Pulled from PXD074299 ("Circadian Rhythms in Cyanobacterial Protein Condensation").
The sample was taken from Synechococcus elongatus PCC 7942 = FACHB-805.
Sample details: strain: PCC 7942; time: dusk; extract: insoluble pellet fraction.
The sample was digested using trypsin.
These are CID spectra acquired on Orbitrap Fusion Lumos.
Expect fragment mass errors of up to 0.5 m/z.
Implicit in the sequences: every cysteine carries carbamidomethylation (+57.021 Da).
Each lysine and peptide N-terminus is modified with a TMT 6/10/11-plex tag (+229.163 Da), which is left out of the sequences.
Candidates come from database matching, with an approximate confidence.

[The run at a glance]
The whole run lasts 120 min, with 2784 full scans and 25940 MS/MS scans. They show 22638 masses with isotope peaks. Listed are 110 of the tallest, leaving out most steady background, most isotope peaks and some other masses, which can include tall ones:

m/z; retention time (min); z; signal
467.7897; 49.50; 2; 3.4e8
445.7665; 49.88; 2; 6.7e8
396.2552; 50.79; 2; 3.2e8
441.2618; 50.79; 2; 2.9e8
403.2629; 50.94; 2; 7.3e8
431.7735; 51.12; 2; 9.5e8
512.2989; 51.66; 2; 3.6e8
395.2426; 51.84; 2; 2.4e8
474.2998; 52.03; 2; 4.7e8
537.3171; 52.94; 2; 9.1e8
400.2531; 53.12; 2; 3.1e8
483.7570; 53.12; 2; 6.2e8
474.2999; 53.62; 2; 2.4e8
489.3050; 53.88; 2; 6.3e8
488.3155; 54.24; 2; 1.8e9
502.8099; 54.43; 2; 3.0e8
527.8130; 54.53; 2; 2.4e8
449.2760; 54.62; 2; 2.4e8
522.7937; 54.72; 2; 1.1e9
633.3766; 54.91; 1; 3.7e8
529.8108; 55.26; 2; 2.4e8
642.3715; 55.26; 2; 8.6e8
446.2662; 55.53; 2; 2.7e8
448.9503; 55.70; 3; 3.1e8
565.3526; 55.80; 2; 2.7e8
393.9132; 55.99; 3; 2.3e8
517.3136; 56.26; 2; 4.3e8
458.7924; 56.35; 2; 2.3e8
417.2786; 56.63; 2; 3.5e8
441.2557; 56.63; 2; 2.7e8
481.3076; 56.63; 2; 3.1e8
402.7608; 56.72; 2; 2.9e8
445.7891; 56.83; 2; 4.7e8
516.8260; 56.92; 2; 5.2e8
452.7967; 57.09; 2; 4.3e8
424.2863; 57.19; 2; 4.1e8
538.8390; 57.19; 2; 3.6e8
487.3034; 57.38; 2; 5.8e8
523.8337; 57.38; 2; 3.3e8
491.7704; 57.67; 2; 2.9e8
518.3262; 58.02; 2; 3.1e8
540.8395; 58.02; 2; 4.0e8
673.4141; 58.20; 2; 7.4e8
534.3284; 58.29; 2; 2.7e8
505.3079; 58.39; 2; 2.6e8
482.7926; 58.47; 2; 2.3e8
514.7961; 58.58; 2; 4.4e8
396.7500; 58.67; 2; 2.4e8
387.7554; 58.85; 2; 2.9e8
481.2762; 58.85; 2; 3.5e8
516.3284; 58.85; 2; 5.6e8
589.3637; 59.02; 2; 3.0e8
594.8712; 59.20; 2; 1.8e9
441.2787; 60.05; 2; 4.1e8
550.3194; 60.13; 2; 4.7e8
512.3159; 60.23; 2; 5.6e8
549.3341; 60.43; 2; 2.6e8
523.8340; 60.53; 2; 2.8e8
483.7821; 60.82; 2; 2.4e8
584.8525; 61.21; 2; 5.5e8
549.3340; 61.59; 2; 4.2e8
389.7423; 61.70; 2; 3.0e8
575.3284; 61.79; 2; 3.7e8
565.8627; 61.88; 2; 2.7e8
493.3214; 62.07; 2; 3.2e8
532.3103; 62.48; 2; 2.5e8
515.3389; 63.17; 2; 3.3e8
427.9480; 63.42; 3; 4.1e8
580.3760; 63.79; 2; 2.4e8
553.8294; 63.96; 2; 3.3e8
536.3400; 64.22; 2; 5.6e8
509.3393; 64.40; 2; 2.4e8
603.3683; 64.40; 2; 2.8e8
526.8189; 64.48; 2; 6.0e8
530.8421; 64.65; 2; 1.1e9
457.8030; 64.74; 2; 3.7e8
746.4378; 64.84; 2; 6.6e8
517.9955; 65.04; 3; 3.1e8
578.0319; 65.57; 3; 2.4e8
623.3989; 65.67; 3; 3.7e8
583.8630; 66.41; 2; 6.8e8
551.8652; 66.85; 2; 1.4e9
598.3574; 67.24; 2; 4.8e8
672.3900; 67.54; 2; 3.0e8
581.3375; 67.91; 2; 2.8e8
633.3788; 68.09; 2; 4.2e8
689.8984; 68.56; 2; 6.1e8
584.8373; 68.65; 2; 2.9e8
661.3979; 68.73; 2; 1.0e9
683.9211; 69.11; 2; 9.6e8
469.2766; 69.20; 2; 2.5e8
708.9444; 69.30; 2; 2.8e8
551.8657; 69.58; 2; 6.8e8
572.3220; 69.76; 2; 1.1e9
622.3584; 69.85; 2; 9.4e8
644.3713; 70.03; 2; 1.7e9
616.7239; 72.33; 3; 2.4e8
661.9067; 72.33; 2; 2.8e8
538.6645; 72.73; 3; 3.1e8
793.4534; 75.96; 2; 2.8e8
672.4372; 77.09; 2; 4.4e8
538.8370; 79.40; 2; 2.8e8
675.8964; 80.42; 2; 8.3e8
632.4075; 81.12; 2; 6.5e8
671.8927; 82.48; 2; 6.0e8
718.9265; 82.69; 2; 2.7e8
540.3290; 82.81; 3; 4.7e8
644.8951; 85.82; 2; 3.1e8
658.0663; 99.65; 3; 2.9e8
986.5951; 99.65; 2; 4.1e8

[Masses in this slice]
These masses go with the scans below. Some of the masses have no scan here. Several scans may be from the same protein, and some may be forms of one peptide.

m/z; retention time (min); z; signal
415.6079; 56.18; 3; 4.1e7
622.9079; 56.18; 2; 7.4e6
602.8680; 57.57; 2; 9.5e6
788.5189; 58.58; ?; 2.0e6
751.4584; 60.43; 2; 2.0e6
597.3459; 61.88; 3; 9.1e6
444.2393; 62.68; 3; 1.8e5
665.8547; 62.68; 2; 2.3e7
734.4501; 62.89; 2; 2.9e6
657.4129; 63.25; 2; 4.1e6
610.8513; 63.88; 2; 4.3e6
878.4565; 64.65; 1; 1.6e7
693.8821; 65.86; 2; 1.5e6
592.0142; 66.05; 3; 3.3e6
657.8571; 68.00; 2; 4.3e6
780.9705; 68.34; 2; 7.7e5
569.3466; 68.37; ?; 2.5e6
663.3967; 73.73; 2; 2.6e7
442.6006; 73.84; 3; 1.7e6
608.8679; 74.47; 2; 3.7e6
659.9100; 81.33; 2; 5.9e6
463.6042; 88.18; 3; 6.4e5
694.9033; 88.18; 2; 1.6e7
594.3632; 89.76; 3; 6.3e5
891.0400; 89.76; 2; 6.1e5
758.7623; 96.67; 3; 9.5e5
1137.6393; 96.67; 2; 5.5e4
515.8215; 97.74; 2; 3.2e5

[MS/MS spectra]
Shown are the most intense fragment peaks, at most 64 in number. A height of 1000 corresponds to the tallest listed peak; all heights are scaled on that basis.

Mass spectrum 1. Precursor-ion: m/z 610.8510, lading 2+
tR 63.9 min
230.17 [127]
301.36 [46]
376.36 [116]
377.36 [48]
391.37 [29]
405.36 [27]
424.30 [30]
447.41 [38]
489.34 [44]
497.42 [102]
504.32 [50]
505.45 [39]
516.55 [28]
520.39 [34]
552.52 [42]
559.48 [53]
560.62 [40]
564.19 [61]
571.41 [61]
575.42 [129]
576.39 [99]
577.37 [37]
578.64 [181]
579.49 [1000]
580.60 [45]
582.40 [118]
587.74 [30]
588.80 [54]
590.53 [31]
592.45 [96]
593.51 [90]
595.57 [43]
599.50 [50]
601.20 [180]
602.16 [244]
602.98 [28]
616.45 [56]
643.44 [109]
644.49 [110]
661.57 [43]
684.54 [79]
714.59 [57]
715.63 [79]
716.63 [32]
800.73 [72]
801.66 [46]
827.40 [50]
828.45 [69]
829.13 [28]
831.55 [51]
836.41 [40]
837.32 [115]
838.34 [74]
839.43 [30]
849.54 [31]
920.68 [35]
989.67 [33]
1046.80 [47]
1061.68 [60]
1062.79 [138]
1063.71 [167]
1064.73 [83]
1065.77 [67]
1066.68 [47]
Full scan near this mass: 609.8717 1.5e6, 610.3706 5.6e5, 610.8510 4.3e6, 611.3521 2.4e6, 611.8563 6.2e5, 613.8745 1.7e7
Interpretation: AAQAIFSQR
Confidence in the match: 90%
From: Flavin-containing monoamine oxidase (Synpcc7942_0369, Q31RB8)
Marked peaks: b1 at 301.36 | b4 at 571.41 | parent-H2O^2 at 602.16 | b5 at 684.54 | y7 at 849.54

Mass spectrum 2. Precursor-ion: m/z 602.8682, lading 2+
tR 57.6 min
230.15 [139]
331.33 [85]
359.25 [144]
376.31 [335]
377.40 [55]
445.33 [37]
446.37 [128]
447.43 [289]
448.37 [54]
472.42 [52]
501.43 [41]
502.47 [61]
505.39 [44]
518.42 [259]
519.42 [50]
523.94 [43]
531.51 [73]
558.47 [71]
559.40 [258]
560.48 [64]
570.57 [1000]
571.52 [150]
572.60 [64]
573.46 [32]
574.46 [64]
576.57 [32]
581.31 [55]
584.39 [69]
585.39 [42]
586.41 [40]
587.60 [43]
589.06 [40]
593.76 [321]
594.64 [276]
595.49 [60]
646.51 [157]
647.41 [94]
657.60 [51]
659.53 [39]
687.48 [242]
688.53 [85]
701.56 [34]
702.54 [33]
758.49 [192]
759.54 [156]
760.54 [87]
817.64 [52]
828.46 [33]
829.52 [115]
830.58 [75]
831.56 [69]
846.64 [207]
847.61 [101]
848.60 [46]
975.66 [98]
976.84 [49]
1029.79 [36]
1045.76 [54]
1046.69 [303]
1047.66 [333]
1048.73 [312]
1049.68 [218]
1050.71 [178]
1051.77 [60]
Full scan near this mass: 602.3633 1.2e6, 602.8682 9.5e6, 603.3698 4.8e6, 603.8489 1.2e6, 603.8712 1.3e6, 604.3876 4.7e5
Interpretation: ESLQAAK
Confidence in the match: 99%
From: NAD(P)H-quinone oxidoreductase subunit I (ndhI, Q31NJ5)
Marked peaks: a1 at 331.33 | b1 at 359.25 | y1 at 376.31 | y1 iso1 at 377.40 | b2 at 446.37 | y2 at 447.43 | y2 iso1 at 448.37 | y3-NH3 at 501.43 | y3 at 518.42 | y3 iso1 at 519.42 | a3 at 531.51 | b3 at 559.40 | b3 iso1 at 560.48 | parent-H2O^2 at 593.76 | y4 at 646.51 | b4 at 687.48 | b4 iso1 at 688.53 | b5 at 758.49 | y5 at 759.54 | y5 iso1 at 760.54 | b6 at 829.52 | b6 iso1 at 830.58 | y6 at 846.64 | y6 iso1 at 847.61

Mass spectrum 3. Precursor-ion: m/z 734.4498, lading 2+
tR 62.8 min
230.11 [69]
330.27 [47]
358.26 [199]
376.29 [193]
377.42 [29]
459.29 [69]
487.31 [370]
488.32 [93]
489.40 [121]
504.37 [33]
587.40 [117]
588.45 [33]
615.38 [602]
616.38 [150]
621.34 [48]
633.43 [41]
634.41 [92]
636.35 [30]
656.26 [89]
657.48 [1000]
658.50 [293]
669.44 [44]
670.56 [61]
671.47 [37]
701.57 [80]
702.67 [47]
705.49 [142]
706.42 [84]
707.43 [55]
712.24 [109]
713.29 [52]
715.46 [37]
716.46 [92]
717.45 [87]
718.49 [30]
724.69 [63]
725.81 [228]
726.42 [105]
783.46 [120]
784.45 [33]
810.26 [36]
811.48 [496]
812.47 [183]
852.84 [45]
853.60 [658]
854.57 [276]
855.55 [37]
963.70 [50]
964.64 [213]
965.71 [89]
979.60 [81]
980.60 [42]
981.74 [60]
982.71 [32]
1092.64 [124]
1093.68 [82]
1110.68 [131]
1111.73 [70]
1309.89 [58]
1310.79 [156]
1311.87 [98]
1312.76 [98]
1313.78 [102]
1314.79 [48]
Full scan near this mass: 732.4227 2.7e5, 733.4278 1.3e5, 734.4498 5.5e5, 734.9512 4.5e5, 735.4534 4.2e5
Interpretation: QEQPVPALK
Confidence in the match: 99%
From: Homoserine kinase (thrB, Q31N99)
Marked peaks: a1 at 330.27 | b1 at 358.26 | y1 at 376.29 | y1 iso1 at 377.42 | a2 at 459.29 | b2 at 487.31 | b2 iso1 at 488.32 | y2 at 489.40 | a3 at 587.40 | b3 at 615.38 | b3 iso1 at 616.38 | y4 at 657.48 | y4 iso1 at 658.50 | parent-NH3^2 at 726.42 | a5 at 783.46 | b5 at 811.48 | b5 iso1 at 812.47 | y6 at 853.60 | y6 iso1 at 854.57 | y7-H2O at 963.70 | y7-NH3 at 964.64 | y7-NH3 iso1 at 965.71 | b7 at 979.60 | b7 iso1 at 980.60 | y7 at 981.74 | y7 iso1 at 982.71 | b8 at 1092.64 | y8 at 1110.68 | y8 iso1 at 1111.73

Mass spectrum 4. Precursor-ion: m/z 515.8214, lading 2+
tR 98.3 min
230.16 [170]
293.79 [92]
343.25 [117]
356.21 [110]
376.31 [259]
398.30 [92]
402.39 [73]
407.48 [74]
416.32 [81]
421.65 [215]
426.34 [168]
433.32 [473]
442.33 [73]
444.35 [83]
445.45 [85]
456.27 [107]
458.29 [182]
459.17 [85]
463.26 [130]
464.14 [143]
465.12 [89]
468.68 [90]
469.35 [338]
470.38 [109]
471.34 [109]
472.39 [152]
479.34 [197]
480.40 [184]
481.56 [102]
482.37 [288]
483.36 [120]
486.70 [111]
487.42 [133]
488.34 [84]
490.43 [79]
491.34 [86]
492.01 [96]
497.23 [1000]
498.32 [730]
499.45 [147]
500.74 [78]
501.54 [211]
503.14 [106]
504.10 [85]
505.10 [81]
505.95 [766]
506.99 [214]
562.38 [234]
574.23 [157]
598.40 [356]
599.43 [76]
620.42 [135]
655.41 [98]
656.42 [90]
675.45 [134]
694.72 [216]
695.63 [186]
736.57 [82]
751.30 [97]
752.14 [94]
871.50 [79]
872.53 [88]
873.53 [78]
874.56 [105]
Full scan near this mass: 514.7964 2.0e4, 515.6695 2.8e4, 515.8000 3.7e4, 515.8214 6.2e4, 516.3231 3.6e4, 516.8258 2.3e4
Interpretation: none found

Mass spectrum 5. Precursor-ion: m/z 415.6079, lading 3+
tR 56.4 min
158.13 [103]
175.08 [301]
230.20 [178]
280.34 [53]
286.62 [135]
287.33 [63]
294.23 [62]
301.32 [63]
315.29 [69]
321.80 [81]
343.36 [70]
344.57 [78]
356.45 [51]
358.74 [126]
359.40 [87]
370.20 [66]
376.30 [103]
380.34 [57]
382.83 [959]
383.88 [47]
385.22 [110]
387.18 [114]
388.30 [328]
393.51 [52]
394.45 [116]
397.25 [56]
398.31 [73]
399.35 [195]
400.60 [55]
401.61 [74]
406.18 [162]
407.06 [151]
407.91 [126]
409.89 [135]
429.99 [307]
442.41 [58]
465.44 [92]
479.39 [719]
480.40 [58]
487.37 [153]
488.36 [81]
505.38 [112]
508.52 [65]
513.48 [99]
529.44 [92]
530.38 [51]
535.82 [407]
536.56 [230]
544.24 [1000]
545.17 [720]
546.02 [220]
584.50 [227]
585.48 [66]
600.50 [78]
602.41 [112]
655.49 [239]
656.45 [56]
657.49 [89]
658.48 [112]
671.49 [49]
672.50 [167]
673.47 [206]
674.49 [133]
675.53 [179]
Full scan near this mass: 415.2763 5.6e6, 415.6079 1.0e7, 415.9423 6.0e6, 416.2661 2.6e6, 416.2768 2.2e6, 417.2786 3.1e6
Interpretation: KEAAVLR
Confidence in the match: 99%
From: Small ribosomal subunit protein uS2 (rpsB, Q31K59)
Marked peaks: y1-NH3 at 158.13 | y1 at 175.08 | b2^2 at 358.74 | y3-NH3 at 370.20 | y3 at 387.18 | b3^2 at 394.45 | parent-H2O^3 at 409.89 | b4^2 at 429.99 | b5^2 at 479.39 | y5 at 529.44 | b6^2 at 535.82 | y6 at 658.48

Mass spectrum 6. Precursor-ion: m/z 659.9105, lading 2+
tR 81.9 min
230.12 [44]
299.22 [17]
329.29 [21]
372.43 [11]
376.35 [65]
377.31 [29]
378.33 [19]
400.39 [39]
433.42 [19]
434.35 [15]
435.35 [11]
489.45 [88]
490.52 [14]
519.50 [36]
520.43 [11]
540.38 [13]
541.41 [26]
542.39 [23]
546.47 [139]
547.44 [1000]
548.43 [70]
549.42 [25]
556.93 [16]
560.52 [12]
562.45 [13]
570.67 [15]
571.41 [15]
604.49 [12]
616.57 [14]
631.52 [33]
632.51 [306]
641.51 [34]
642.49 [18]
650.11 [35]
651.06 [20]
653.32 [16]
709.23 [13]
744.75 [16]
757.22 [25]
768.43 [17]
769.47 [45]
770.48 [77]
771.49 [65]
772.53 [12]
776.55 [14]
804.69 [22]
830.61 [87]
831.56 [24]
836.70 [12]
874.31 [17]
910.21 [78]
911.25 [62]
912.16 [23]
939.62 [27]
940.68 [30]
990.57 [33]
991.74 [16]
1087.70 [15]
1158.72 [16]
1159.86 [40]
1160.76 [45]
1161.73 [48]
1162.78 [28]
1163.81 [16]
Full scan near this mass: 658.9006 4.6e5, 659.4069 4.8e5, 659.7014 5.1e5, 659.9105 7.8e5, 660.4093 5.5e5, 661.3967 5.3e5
Interpretation: VWSIDLK
Confidence in the match: 90%
From: Flavin-containing monoamine oxidase (Synpcc7942_0369, Q31RB8)
Marked peaks: b1 at 329.29 | y1 at 376.35 | y2 at 489.45 | y2 iso1 at 490.52 | y5 at 804.69 | b5 at 830.61 | b5 iso1 at 831.56 | y6 at 990.57 | y6 iso1 at 991.74

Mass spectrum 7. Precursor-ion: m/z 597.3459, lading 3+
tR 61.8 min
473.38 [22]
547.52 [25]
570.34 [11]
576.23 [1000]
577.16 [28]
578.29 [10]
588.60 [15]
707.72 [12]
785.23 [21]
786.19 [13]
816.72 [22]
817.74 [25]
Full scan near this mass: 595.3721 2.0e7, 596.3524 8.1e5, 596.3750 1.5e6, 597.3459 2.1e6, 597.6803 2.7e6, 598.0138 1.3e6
Interpretation: M(+15.99)EETGALALRPK
Confidence in the match: 90%
From: Small ribosomal subunit protein uS2 (rpsB, Q31K59)
Marked peaks: y2 at 473.38

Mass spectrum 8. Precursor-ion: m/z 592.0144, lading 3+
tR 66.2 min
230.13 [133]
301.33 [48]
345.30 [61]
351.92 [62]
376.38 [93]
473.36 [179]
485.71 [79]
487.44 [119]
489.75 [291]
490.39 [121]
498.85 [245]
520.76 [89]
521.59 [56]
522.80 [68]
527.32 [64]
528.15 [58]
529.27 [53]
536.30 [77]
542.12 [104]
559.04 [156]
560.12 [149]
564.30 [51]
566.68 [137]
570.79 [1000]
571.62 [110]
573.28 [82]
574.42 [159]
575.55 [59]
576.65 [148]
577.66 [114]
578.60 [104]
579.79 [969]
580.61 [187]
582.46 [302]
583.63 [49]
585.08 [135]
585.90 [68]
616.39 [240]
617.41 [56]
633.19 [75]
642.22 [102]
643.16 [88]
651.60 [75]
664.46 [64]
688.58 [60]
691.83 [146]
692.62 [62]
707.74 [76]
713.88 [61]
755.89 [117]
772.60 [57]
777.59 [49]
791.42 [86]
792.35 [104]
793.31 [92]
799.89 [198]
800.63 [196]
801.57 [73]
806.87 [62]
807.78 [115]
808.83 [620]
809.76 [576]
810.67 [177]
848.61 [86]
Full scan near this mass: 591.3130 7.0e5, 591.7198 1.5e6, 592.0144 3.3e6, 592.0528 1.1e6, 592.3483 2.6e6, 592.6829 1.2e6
Interpretation: MEETGALALRPK
Confidence in the match: 90%
From: Small ribosomal subunit protein uS2 (rpsB, Q31K59)
Marked peaks: y1 at 376.38 | y2 at 473.36 | b2 at 490.39 | b9^2 at 573.28 | b10^2 at 651.60

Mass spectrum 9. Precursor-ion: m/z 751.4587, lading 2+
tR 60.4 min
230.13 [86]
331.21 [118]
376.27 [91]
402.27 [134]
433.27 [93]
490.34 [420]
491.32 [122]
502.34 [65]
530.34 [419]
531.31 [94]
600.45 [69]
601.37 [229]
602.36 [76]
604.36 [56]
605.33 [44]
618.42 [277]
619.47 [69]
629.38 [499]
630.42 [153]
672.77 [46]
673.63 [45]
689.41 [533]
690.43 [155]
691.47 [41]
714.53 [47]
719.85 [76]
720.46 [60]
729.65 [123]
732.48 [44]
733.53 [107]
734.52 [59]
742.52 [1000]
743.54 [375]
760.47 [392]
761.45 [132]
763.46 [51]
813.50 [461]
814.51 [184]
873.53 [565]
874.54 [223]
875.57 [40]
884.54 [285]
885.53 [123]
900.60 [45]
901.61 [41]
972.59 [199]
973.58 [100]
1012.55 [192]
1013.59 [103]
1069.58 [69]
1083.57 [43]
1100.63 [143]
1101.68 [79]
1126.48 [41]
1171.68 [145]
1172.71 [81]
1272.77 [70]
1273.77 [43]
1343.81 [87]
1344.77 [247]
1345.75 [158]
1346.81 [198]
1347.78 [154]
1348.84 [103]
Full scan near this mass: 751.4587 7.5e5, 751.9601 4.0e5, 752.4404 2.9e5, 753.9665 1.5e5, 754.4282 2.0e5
Interpretation: TAQVLAAQGGK
Confidence in the match: 99%
From: Uroporphyrinogen-III synthase (hemD, P42452)
Marked peaks: b1 at 331.21 | y1 at 376.27 | b2 at 402.27 | y2 at 433.27 | y3 at 490.34 | y3 iso1 at 491.32 | a3 at 502.34 | b3 at 530.34 | b3 iso1 at 531.31 | y4-H2O at 600.45 | a4 or y4-NH3 at 601.37 | y4 at 618.42 | y4 iso1 at 619.47 | b4 at 629.38 | b4 iso1 at 630.42 | y5 at 689.41 | y5 iso1 at 690.43 | a5 at 714.53 | y6 at 760.47 | y6 iso1 at 761.45 | b6 at 813.50 | b6 iso1 at 814.51 | y7 at 873.53 | y7 iso1 at 874.54 | b7 at 884.54 | b7 iso1 at 885.53 | y8 at 972.59 | y8 iso1 at 973.58 | b8 at 1012.55 | b8 iso1 at 1013.59 | b9 at 1069.58 | y9-NH3 at 1083.57 | y9 at 1100.63 | y9 iso1 at 1101.68 | y10 at 1171.68 | y10 iso1 at 1172.71

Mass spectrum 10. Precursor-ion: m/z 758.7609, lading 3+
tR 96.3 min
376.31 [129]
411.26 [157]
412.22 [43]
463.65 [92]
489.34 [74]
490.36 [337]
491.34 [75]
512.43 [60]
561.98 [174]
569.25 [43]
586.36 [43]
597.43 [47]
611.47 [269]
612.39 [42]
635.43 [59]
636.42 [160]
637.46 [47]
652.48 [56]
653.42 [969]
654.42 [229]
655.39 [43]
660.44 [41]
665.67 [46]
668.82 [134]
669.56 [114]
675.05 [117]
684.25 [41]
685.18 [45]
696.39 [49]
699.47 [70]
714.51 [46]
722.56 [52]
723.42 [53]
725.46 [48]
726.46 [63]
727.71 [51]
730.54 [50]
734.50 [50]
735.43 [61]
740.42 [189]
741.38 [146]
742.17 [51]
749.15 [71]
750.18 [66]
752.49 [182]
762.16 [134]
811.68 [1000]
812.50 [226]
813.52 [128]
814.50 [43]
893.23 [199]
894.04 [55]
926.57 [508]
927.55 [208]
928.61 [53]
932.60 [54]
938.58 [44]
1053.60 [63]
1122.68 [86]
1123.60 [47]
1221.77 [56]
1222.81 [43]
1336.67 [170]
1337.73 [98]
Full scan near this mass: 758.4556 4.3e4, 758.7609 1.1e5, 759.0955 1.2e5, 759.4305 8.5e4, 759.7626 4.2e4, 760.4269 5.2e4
Interpretation: VCPINLPVVDWVYNK
Confidence in the match: 99%
From: NAD(P)H-quinone oxidoreductase subunit I (ndhI, Q31NJ5)
Marked peaks: y1 at 376.31 | b2 at 489.34 | y2 at 490.36 | y2 iso1 at 491.34 | b7^2 at 512.43 | b8^2 at 561.98 | b3 at 586.36 | b9^2 at 611.47 | y3-H2O at 635.43 | y3-NH3 at 636.42 | y3-NH3 iso1 at 637.46 | y3 at 653.42 | y3 iso1 at 654.42 | b10^2 at 668.82 | y9^2 at 675.05 | b4 at 699.47 | y4-H2O at 734.50 | y4-NH3 at 735.43 | y4 at 752.49 | b11^2 at 762.16 | b12^2 at 811.68 | b13^2 at 893.23 | b6 at 926.57 | b6 iso1 at 927.55 | y5 at 938.58 | y6 at 1053.60 | b8 at 1122.68 | b8 iso1 at 1123.60 | b9 at 1221.77 | b9 iso1 at 1222.81 | b10 at 1336.67 | b10 iso1 at 1337.73

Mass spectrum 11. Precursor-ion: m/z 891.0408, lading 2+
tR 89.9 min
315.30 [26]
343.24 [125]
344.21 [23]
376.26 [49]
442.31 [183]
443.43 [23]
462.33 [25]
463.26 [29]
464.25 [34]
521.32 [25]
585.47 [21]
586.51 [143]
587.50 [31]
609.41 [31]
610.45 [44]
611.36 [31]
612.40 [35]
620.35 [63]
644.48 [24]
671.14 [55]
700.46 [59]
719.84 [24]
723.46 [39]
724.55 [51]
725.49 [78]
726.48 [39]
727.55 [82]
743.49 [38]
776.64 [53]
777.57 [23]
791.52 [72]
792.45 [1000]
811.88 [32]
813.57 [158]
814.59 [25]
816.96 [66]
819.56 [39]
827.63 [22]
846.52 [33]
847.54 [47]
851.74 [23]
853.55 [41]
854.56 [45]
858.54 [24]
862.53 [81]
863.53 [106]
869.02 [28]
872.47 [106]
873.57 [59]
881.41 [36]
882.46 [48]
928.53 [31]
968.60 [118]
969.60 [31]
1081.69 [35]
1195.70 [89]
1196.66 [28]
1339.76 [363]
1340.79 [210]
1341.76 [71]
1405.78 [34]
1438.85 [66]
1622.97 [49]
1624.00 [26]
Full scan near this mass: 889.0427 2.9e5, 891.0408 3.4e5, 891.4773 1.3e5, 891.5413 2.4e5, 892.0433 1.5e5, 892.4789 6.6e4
Interpretation: IVPWQDLNPLK
Confidence in the match: 99%
From: Multidrug-efflux transporter quinolene resistance protein NorA (Synpcc7942_2032, Q31LK7)
Marked peaks: a1 at 315.30 | b1 at 343.24 | y1 at 376.26 | b2 at 442.31 | b2 iso1 at 443.43 | b3-H2O at 521.32 | y3 at 586.51 | y3 iso1 at 587.50 | y4 at 700.46 | b4 at 725.49 | b4 iso1 at 726.48 | y5 at 813.57 | y5 iso1 at 814.59 | b5 at 853.55 | y6 at 928.53 | b6 at 968.60 | b6 iso1 at 969.60 | b7 at 1081.69 | b8 at 1195.70 | b8 iso1 at 1196.66 | y9 at 1339.76 | y9 iso1 at 1340.79 | b10 at 1405.78 | y10 at 1438.85

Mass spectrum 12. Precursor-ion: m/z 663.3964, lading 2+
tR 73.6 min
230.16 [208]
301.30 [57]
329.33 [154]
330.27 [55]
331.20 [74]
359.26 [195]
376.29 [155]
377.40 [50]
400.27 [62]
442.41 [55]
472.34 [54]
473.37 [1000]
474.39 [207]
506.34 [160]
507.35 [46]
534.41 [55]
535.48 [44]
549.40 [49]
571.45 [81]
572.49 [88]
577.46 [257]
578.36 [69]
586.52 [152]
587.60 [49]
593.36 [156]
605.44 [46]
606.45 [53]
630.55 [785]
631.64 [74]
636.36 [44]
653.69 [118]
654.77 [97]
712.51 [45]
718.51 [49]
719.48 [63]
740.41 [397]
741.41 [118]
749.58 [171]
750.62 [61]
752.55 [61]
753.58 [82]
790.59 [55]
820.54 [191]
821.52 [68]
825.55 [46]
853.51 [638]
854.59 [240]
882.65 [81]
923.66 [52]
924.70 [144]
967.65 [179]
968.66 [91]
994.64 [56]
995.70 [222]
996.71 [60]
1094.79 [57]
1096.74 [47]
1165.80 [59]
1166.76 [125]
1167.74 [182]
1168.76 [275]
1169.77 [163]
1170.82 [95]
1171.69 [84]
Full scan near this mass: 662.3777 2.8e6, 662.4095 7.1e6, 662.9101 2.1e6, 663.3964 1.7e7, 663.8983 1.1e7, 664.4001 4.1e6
Interpretation: EFAYLPK
Confidence in the match: 99%
From: NAD(P)H-quinone oxidoreductase subunit I (ndhI, Q31NJ5)
Marked peaks: a1 at 331.20 | b1 at 359.26 | y1 at 376.29 | y1 iso1 at 377.40 | y2 at 473.37 | y2 iso1 at 474.39 | b2 at 506.34 | b2 iso1 at 507.35 | a3 at 549.40 | b3 at 577.46 | b3 iso1 at 578.36 | y3 at 586.52 | y3 iso1 at 587.60 | a4 at 712.51 | b4 at 740.41 | b4 iso1 at 741.41 | y4 at 749.58 | y4 iso1 at 750.62 | y5 at 820.54 | y5 iso1 at 821.52 | a5 at 825.55 | b5 at 853.51 | b5 iso1 at 854.59 | y6 at 967.65 | y6 iso1 at 968.66

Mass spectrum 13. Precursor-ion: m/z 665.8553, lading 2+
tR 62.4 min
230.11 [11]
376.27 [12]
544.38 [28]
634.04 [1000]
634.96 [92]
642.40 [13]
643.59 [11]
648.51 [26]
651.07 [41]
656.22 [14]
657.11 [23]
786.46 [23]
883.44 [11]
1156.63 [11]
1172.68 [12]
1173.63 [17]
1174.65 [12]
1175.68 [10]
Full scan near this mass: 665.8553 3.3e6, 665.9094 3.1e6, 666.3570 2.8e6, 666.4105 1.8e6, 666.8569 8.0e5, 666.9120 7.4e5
Interpretation: M(+15.99)APYIYTAR
Confidence in the match: 90%
From: Small ribosomal subunit protein uS2 (rpsB, Q31K59)
Marked peaks: parent-H2O^2 at 657.11 | y6 at 786.46 | b8 at 1156.63

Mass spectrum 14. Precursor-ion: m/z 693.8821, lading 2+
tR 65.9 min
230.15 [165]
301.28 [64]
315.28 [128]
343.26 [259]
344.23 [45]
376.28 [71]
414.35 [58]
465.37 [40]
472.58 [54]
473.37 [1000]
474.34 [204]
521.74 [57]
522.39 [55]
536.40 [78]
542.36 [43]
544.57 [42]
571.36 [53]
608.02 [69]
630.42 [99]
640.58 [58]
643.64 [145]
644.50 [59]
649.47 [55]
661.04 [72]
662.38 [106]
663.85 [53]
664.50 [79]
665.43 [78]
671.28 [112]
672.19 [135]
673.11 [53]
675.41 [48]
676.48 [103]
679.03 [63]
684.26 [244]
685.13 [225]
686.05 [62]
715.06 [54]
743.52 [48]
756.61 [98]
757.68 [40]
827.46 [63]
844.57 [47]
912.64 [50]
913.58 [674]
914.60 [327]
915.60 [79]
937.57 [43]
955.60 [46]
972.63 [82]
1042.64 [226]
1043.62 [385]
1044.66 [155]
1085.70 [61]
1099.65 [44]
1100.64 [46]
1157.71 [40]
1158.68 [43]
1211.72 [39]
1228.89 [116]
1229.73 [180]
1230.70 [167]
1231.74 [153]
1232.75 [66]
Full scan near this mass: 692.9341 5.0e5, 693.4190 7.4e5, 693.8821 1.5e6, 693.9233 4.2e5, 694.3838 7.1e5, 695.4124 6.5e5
Interpretation: GYTLYQSGIR
Confidence in the match: 90%
From: Metal dependent phosphohydrolase (Synpcc7942_2329, Q31KR0)
Marked peaks: b4 at 664.50 | b5 at 827.46 | b6 at 955.60 | b7 at 1042.64 | b8 at 1099.65 | y9 at 1100.64

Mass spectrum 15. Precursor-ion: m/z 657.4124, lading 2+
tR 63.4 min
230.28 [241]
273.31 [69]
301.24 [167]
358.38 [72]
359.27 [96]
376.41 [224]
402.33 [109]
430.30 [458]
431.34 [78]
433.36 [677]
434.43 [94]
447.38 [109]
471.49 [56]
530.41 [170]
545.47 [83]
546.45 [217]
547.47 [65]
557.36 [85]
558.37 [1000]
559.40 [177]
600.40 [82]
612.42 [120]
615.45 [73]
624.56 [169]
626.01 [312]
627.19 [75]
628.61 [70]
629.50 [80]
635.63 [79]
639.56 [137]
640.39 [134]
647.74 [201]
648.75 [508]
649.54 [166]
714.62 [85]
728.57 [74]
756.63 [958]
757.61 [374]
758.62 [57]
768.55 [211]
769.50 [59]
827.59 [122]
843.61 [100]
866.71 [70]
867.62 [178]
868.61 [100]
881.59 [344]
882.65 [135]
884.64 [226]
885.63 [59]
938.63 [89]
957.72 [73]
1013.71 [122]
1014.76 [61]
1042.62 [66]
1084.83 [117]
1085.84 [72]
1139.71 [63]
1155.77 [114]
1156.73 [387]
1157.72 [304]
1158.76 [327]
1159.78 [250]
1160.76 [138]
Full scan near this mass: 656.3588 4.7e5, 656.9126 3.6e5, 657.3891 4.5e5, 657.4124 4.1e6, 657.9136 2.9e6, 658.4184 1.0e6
Interpretation: AEQPLIGK
Confidence in the match: 99%
From: Uroporphyrinogen-III synthase (hemD, P42452)
Marked peaks: a1 at 273.31 | b1 at 301.24 | y1-H2O at 358.38 | y1-NH3 at 359.27 | y1 at 376.41 | a2 at 402.33 | b2 at 430.30 | b2 iso1 at 431.34 | y2 at 433.36 | y2 iso1 at 434.43 | a3 at 530.41 | y3 at 546.45 | y3 iso1 at 547.47 | b3 at 558.37 | b3 iso1 at 559.40 | parent-H2O^2 at 648.75 | y5 at 756.63 | y5 iso1 at 757.61 | b5 at 768.55 | b5 iso1 at 769.50 | y6-H2O at 866.71 | y6-NH3 at 867.62 | y6-NH3 iso1 at 868.61 | b6 at 881.59 | b6 iso1 at 882.65 | y6 at 884.64 | y6 iso1 at 885.63 | b7 at 938.63 | y7 at 1013.71 | y7 iso1 at 1014.76

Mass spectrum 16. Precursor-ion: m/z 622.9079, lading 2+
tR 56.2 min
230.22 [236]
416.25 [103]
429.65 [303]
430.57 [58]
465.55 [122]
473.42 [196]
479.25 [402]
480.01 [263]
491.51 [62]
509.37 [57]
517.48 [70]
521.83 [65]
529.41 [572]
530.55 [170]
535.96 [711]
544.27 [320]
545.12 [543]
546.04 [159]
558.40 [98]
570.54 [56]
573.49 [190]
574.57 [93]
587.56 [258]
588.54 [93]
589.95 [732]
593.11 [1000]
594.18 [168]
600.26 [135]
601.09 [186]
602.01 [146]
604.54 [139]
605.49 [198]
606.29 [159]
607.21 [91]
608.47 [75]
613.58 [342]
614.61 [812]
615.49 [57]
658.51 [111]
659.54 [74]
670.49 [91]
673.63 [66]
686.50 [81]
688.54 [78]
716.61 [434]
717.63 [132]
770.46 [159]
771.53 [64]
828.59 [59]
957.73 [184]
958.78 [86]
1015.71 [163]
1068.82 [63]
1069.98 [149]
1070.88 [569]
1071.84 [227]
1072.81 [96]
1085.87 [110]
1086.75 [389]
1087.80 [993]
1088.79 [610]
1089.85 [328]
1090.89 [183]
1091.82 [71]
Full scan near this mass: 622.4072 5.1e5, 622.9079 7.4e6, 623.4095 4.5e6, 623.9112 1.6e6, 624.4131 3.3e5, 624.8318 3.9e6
Same neutral mass as scan 5, in a different charge state and at about the same time. Recurring here: scan 5's b6^2, y5 and y6.
Interpretation: KEAAVLR
Confidence in the match: 90%
From: Small ribosomal subunit protein uS2 (rpsB, Q31K59)
Marked peaks: y5 at 529.41 | y5 iso1 at 530.55 | b6^2 at 535.96 | b1 at 587.56 | b1 iso1 at 588.54 | y6 at 658.51 | a2 at 688.54 | b2 at 716.61 | b2 iso1 at 717.63 | b5 at 957.73 | b5 iso1 at 958.78 | b6 at 1070.88 | b6 iso1 at 1071.84

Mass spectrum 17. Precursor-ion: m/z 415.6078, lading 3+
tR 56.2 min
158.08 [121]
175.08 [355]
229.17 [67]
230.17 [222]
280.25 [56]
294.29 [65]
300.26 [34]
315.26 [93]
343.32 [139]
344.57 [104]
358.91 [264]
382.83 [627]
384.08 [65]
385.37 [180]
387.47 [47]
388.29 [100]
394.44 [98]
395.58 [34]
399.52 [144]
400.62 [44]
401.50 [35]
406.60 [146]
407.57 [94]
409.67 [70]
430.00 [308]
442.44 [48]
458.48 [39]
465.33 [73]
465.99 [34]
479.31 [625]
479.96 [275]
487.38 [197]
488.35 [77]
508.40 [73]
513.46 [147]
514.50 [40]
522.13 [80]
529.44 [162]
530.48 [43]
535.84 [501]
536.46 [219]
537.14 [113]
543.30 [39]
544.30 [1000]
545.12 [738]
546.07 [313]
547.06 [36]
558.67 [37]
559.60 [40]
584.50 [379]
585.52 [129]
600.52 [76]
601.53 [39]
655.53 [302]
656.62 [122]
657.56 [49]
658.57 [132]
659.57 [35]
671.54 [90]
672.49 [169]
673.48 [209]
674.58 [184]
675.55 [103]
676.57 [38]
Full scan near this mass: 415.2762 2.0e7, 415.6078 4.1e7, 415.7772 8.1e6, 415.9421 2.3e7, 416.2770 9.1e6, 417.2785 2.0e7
The same precursor as scan 5 and at about the same time. The peaks in common include scan 5's b3^2, b4^2, b5^2, b6^2, y1, y3, y5 and y6.
Interpretation: KEAAVLR
Confidence in the match: 99%
From: Small ribosomal subunit protein uS2 (rpsB, Q31K59)
Marked peaks: y1-NH3 at 158.08 | y1 at 175.08 | b2^2 at 358.91 | y3 at 387.47 | b3^2 at 394.44 | b4^2 at 430.00 | y4 at 458.48 | b5^2 at 479.31 | y5 at 529.44 | y5 iso1 at 530.48 | b6^2 at 535.84 | a1 at 559.60 | y6 at 658.57 | y6 iso1 at 659.57

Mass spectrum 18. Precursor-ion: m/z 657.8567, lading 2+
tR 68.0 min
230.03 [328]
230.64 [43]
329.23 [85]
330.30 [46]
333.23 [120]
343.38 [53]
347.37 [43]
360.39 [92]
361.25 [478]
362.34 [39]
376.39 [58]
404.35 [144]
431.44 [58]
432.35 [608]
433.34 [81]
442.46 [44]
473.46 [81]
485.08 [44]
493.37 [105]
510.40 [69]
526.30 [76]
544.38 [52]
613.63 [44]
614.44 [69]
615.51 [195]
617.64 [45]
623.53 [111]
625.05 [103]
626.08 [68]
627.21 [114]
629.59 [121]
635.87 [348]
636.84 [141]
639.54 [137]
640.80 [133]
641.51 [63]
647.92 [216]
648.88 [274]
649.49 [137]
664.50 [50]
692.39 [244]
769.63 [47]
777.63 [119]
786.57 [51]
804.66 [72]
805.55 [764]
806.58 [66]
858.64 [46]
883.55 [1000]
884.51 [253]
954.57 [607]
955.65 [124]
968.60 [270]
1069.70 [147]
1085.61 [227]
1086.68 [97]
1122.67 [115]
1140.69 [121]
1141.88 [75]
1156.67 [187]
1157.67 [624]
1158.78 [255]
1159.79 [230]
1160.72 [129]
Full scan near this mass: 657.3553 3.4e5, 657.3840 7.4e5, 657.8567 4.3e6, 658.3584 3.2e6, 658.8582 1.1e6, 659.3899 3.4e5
Interpretation: MAPYIYTAR
Confidence in the match: 99%
From: Small ribosomal subunit protein uS2 (rpsB, Q31K59)
Marked peaks: y3-H2O at 329.23 | a1 at 333.23 | y3 at 347.37 | b1 at 361.25 | b1 iso1 at 362.34 | a2 at 404.35 | b2 at 432.35 | b2 iso1 at 433.34 | y7^2 at 442.46 | y4-NH3 at 493.37 | y4 at 510.40 | y5 at 623.53 | parent-H2O^2 at 648.88 | a4 at 664.50 | b4 at 692.39 | y6 at 786.57 | b5 at 805.55 | b5 iso1 at 806.58 | y7 at 883.55 | y7 iso1 at 884.51 | y8 at 954.57 | y8 iso1 at 955.65 | b6 at 968.60 | b7 at 1069.70 | b8-H2O at 1122.67 | b8 at 1140.69 | b8 iso1 at 1141.88

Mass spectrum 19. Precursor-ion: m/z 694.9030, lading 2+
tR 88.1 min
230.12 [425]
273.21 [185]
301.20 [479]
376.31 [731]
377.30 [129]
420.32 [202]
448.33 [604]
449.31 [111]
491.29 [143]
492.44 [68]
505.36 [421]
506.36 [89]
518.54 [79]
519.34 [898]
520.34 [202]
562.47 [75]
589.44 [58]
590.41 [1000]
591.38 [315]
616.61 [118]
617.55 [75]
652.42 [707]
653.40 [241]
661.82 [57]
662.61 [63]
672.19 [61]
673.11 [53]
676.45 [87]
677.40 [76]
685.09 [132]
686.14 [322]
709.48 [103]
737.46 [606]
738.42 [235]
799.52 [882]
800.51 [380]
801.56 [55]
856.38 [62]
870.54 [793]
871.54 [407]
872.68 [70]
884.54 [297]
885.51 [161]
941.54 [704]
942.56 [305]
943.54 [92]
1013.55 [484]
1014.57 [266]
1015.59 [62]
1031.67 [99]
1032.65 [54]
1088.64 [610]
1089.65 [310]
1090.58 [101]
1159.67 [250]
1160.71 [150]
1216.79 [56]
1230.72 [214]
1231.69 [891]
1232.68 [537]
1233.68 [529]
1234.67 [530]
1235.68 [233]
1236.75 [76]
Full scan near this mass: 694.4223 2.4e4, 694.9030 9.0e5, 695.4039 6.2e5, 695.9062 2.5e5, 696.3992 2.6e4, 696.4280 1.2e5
Interpretation: AFAAFFEK
Confidence in the match: 99%
From: Homoserine kinase (thrB, Q31N99)
Marked peaks: a1 at 273.21 | b1 at 301.20 | y1 at 376.31 | y1 iso1 at 377.30 | a2 at 420.32 | b2 at 448.33 | b2 iso1 at 449.31 | a3 at 491.29 | y2 at 505.36 | y2 iso1 at 506.36 | b3 at 519.34 | b3 iso1 at 520.34 | a4 at 562.47 | b4 at 590.41 | b4 iso1 at 591.38 | y3 at 652.42 | y3 iso1 at 653.40 | parent-H2O^2 at 686.14 | a5 at 709.48 | b5 at 737.46 | b5 iso1 at 738.42 | y4 at 799.52 | y4 iso1 at 800.51 | y5 at 870.54 | y5 iso1 at 871.54 | b6 at 884.54 | b6 iso1 at 885.51 | y6 at 941.54 | y6 iso1 at 942.56 | b7 at 1013.55 | b7 iso1 at 1014.57 | y7 at 1088.64 | y7 iso1 at 1089.65

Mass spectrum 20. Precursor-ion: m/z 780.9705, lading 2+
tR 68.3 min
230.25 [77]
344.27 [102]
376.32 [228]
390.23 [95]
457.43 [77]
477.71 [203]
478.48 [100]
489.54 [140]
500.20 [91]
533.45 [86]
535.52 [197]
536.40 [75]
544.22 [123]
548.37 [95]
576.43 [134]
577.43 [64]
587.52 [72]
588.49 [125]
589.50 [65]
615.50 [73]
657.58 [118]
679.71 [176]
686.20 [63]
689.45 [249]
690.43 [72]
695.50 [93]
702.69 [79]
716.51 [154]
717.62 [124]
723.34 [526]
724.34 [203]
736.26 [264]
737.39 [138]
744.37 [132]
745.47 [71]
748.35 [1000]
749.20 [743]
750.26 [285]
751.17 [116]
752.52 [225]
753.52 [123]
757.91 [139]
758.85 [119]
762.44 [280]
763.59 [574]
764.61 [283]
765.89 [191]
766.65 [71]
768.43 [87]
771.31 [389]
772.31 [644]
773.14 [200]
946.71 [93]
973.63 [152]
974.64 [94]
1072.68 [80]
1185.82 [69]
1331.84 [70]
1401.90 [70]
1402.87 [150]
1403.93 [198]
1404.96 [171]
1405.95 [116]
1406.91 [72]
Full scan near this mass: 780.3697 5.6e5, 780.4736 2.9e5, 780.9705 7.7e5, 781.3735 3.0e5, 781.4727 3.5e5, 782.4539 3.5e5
Interpretation: GTNLTQEVLK
Confidence in the match: 90%
From: Glycosyltransferase (Synpcc7942_1901, Q31LY8)
Marked peaks: y1 at 376.32 | y2 at 489.54 | y3 at 588.49 | b4 at 615.50 | b5 at 716.51 | parent-H2O^2 at 772.31 | y6 at 946.71 | b7 at 973.63 | b7 iso1 at 974.64 | b8 at 1072.68 | b9 at 1185.82

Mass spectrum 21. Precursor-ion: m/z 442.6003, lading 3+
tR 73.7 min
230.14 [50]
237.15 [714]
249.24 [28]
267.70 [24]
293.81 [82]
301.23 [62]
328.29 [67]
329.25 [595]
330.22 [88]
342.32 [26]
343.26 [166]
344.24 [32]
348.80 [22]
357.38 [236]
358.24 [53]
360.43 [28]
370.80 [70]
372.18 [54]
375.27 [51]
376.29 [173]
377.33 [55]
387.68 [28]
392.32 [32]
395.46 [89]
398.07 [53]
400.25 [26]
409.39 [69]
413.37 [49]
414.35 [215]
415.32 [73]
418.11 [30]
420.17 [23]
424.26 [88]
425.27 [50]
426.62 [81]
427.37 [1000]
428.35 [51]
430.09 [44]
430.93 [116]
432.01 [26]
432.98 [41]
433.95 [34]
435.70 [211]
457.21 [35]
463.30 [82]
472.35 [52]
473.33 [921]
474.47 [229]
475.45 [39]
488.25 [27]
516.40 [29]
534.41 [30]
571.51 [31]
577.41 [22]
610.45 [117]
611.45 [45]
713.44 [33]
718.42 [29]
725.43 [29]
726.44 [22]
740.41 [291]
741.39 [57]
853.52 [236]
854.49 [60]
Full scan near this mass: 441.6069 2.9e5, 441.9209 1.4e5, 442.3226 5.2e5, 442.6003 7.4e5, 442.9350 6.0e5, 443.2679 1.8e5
The same neutral mass as scan 12, at another charge and at about the same time. The peaks in common include scan 12's b3, b4, b5, y1 and y2.
Interpretation: EFAYLPK
Confidence in the match: 95%
From: NAD(P)H-quinone oxidoreductase subunit I (ndhI, Q31NJ5)
Marked peaks: y2^2 at 237.15 | y3^2 at 293.81 | y4^2 at 375.27 | y1 at 376.29 | y1 iso1 at 377.33 | b5^2 at 427.37 | y2 at 473.33 | y2 iso1 at 474.47 | b3 at 577.41 | b4 at 740.41 | b4 iso1 at 741.39 | b5 at 853.52 | b5 iso1 at 854.49

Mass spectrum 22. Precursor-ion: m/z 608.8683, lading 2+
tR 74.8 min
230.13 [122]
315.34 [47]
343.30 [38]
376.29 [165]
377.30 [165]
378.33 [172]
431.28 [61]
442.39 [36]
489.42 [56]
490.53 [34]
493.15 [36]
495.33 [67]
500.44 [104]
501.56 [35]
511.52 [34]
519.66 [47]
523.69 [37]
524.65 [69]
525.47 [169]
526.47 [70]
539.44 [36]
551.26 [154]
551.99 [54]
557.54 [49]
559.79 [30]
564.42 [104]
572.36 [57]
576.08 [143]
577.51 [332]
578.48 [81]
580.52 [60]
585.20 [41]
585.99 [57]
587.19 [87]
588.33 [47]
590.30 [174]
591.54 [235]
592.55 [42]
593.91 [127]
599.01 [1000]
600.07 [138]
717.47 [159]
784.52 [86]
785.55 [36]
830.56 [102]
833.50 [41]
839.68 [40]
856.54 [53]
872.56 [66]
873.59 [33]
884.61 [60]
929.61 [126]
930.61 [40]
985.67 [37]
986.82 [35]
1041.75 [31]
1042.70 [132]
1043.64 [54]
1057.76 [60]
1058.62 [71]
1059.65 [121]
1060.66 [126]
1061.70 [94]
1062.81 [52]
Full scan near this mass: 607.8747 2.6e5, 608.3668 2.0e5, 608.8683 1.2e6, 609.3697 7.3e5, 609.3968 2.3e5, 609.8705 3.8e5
Interpretation: MQVEIVLR
Confidence in the match: 90%
From: YlqD protein (Synpcc7942_0919, Q31PS0)
Marked peaks: y5^2 at 315.34 | b2 at 489.42 | y4 at 500.44 | y4 iso1 at 501.56 | b4 at 717.47 | b5 at 830.56 | y7 at 856.54 | b6 at 929.61 | b6 iso1 at 930.61 | b7 at 1042.70 | b7 iso1 at 1043.64

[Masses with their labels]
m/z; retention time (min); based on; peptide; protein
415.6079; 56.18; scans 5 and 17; KEAAVLR; rpsB
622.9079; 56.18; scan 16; KEAAVLR; rpsB
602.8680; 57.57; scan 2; ESLQAAK; ndhI
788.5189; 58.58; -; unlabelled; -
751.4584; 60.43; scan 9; TAQVLAAQGGK; hemD
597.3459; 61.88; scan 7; M(+15.99)EETGALALRPK; rpsB
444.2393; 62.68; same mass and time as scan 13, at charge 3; M(+15.99)APYIYTAR; rpsB
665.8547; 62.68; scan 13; M(+15.99)APYIYTAR; rpsB
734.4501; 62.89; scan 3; QEQPVPALK; thrB
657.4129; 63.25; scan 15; AEQPLIGK; hemD
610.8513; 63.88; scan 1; AAQAIFSQR; Flavin-containing monoamine oxidase (Q31RB8)
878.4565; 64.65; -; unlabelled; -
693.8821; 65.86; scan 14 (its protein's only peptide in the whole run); GYTLYQSGIR; Metal dependent phosphohydrolase (Q31KR0) (rests on one peptide)
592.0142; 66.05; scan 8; MEETGALALRPK; rpsB
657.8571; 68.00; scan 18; MAPYIYTAR; rpsB
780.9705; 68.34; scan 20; GTNLTQEVLK; Glycosyltransferase (Q31LY8)
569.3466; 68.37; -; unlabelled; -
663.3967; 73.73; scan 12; EFAYLPK; ndhI
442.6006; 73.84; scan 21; EFAYLPK; ndhI
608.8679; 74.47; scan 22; MQVEIVLR; YlqD protein (Q31PS0)
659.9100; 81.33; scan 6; VWSIDLK; Flavin-containing monoamine oxidase (Q31RB8)
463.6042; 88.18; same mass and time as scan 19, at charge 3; AFAAFFEK; thrB
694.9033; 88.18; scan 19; AFAAFFEK; thrB
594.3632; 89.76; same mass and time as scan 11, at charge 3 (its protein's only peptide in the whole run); IVPWQDLNPLK; Multidrug-efflux transporter quinolene resistance protein NorA (Q31LK7) (rests on one peptide)
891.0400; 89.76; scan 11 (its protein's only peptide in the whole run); IVPWQDLNPLK; Multidrug-efflux transporter quinolene resistance protein NorA (Q31LK7) (rests on one peptide)
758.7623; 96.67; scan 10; VCPINLPVVDWVYNK; ndhI
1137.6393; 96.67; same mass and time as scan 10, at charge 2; VCPINLPVVDWVYNK; ndhI
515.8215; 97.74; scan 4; unlabelled; -

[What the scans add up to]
- Scans 1 and 6: 2 peptides of Flavin-containing monoamine oxidase (Synpcc7942_0369, Q31RB8). These scans cover residues 74-80 and 476-484 of its 484 residues.
- Scans 2, 10, 12 and 21: 3 peptides of NAD(P)H-quinone oxidoreductase subunit I (ndhI, Q31NJ5). These scans cover residues 14-20, 73-87 and 160-166 of its 202 residues.
- Scans 3 and 19: 2 peptides of Homoserine kinase (thrB, Q31N99). These scans cover residues 64-80 of its 306 residues.
- Scans 5, 7, 8, 13, 16, 17 and 18: 3 peptides of Small ribosomal subunit protein uS2 (rpsB, Q31K59). These scans cover residues 27-35 and 120-138 of its 251 residues.
- Scans 9 and 15: 2 peptides of Uroporphyrinogen-III synthase (hemD, P42452). These scans cover residues 2-9 and 100-110 of its 264 residues.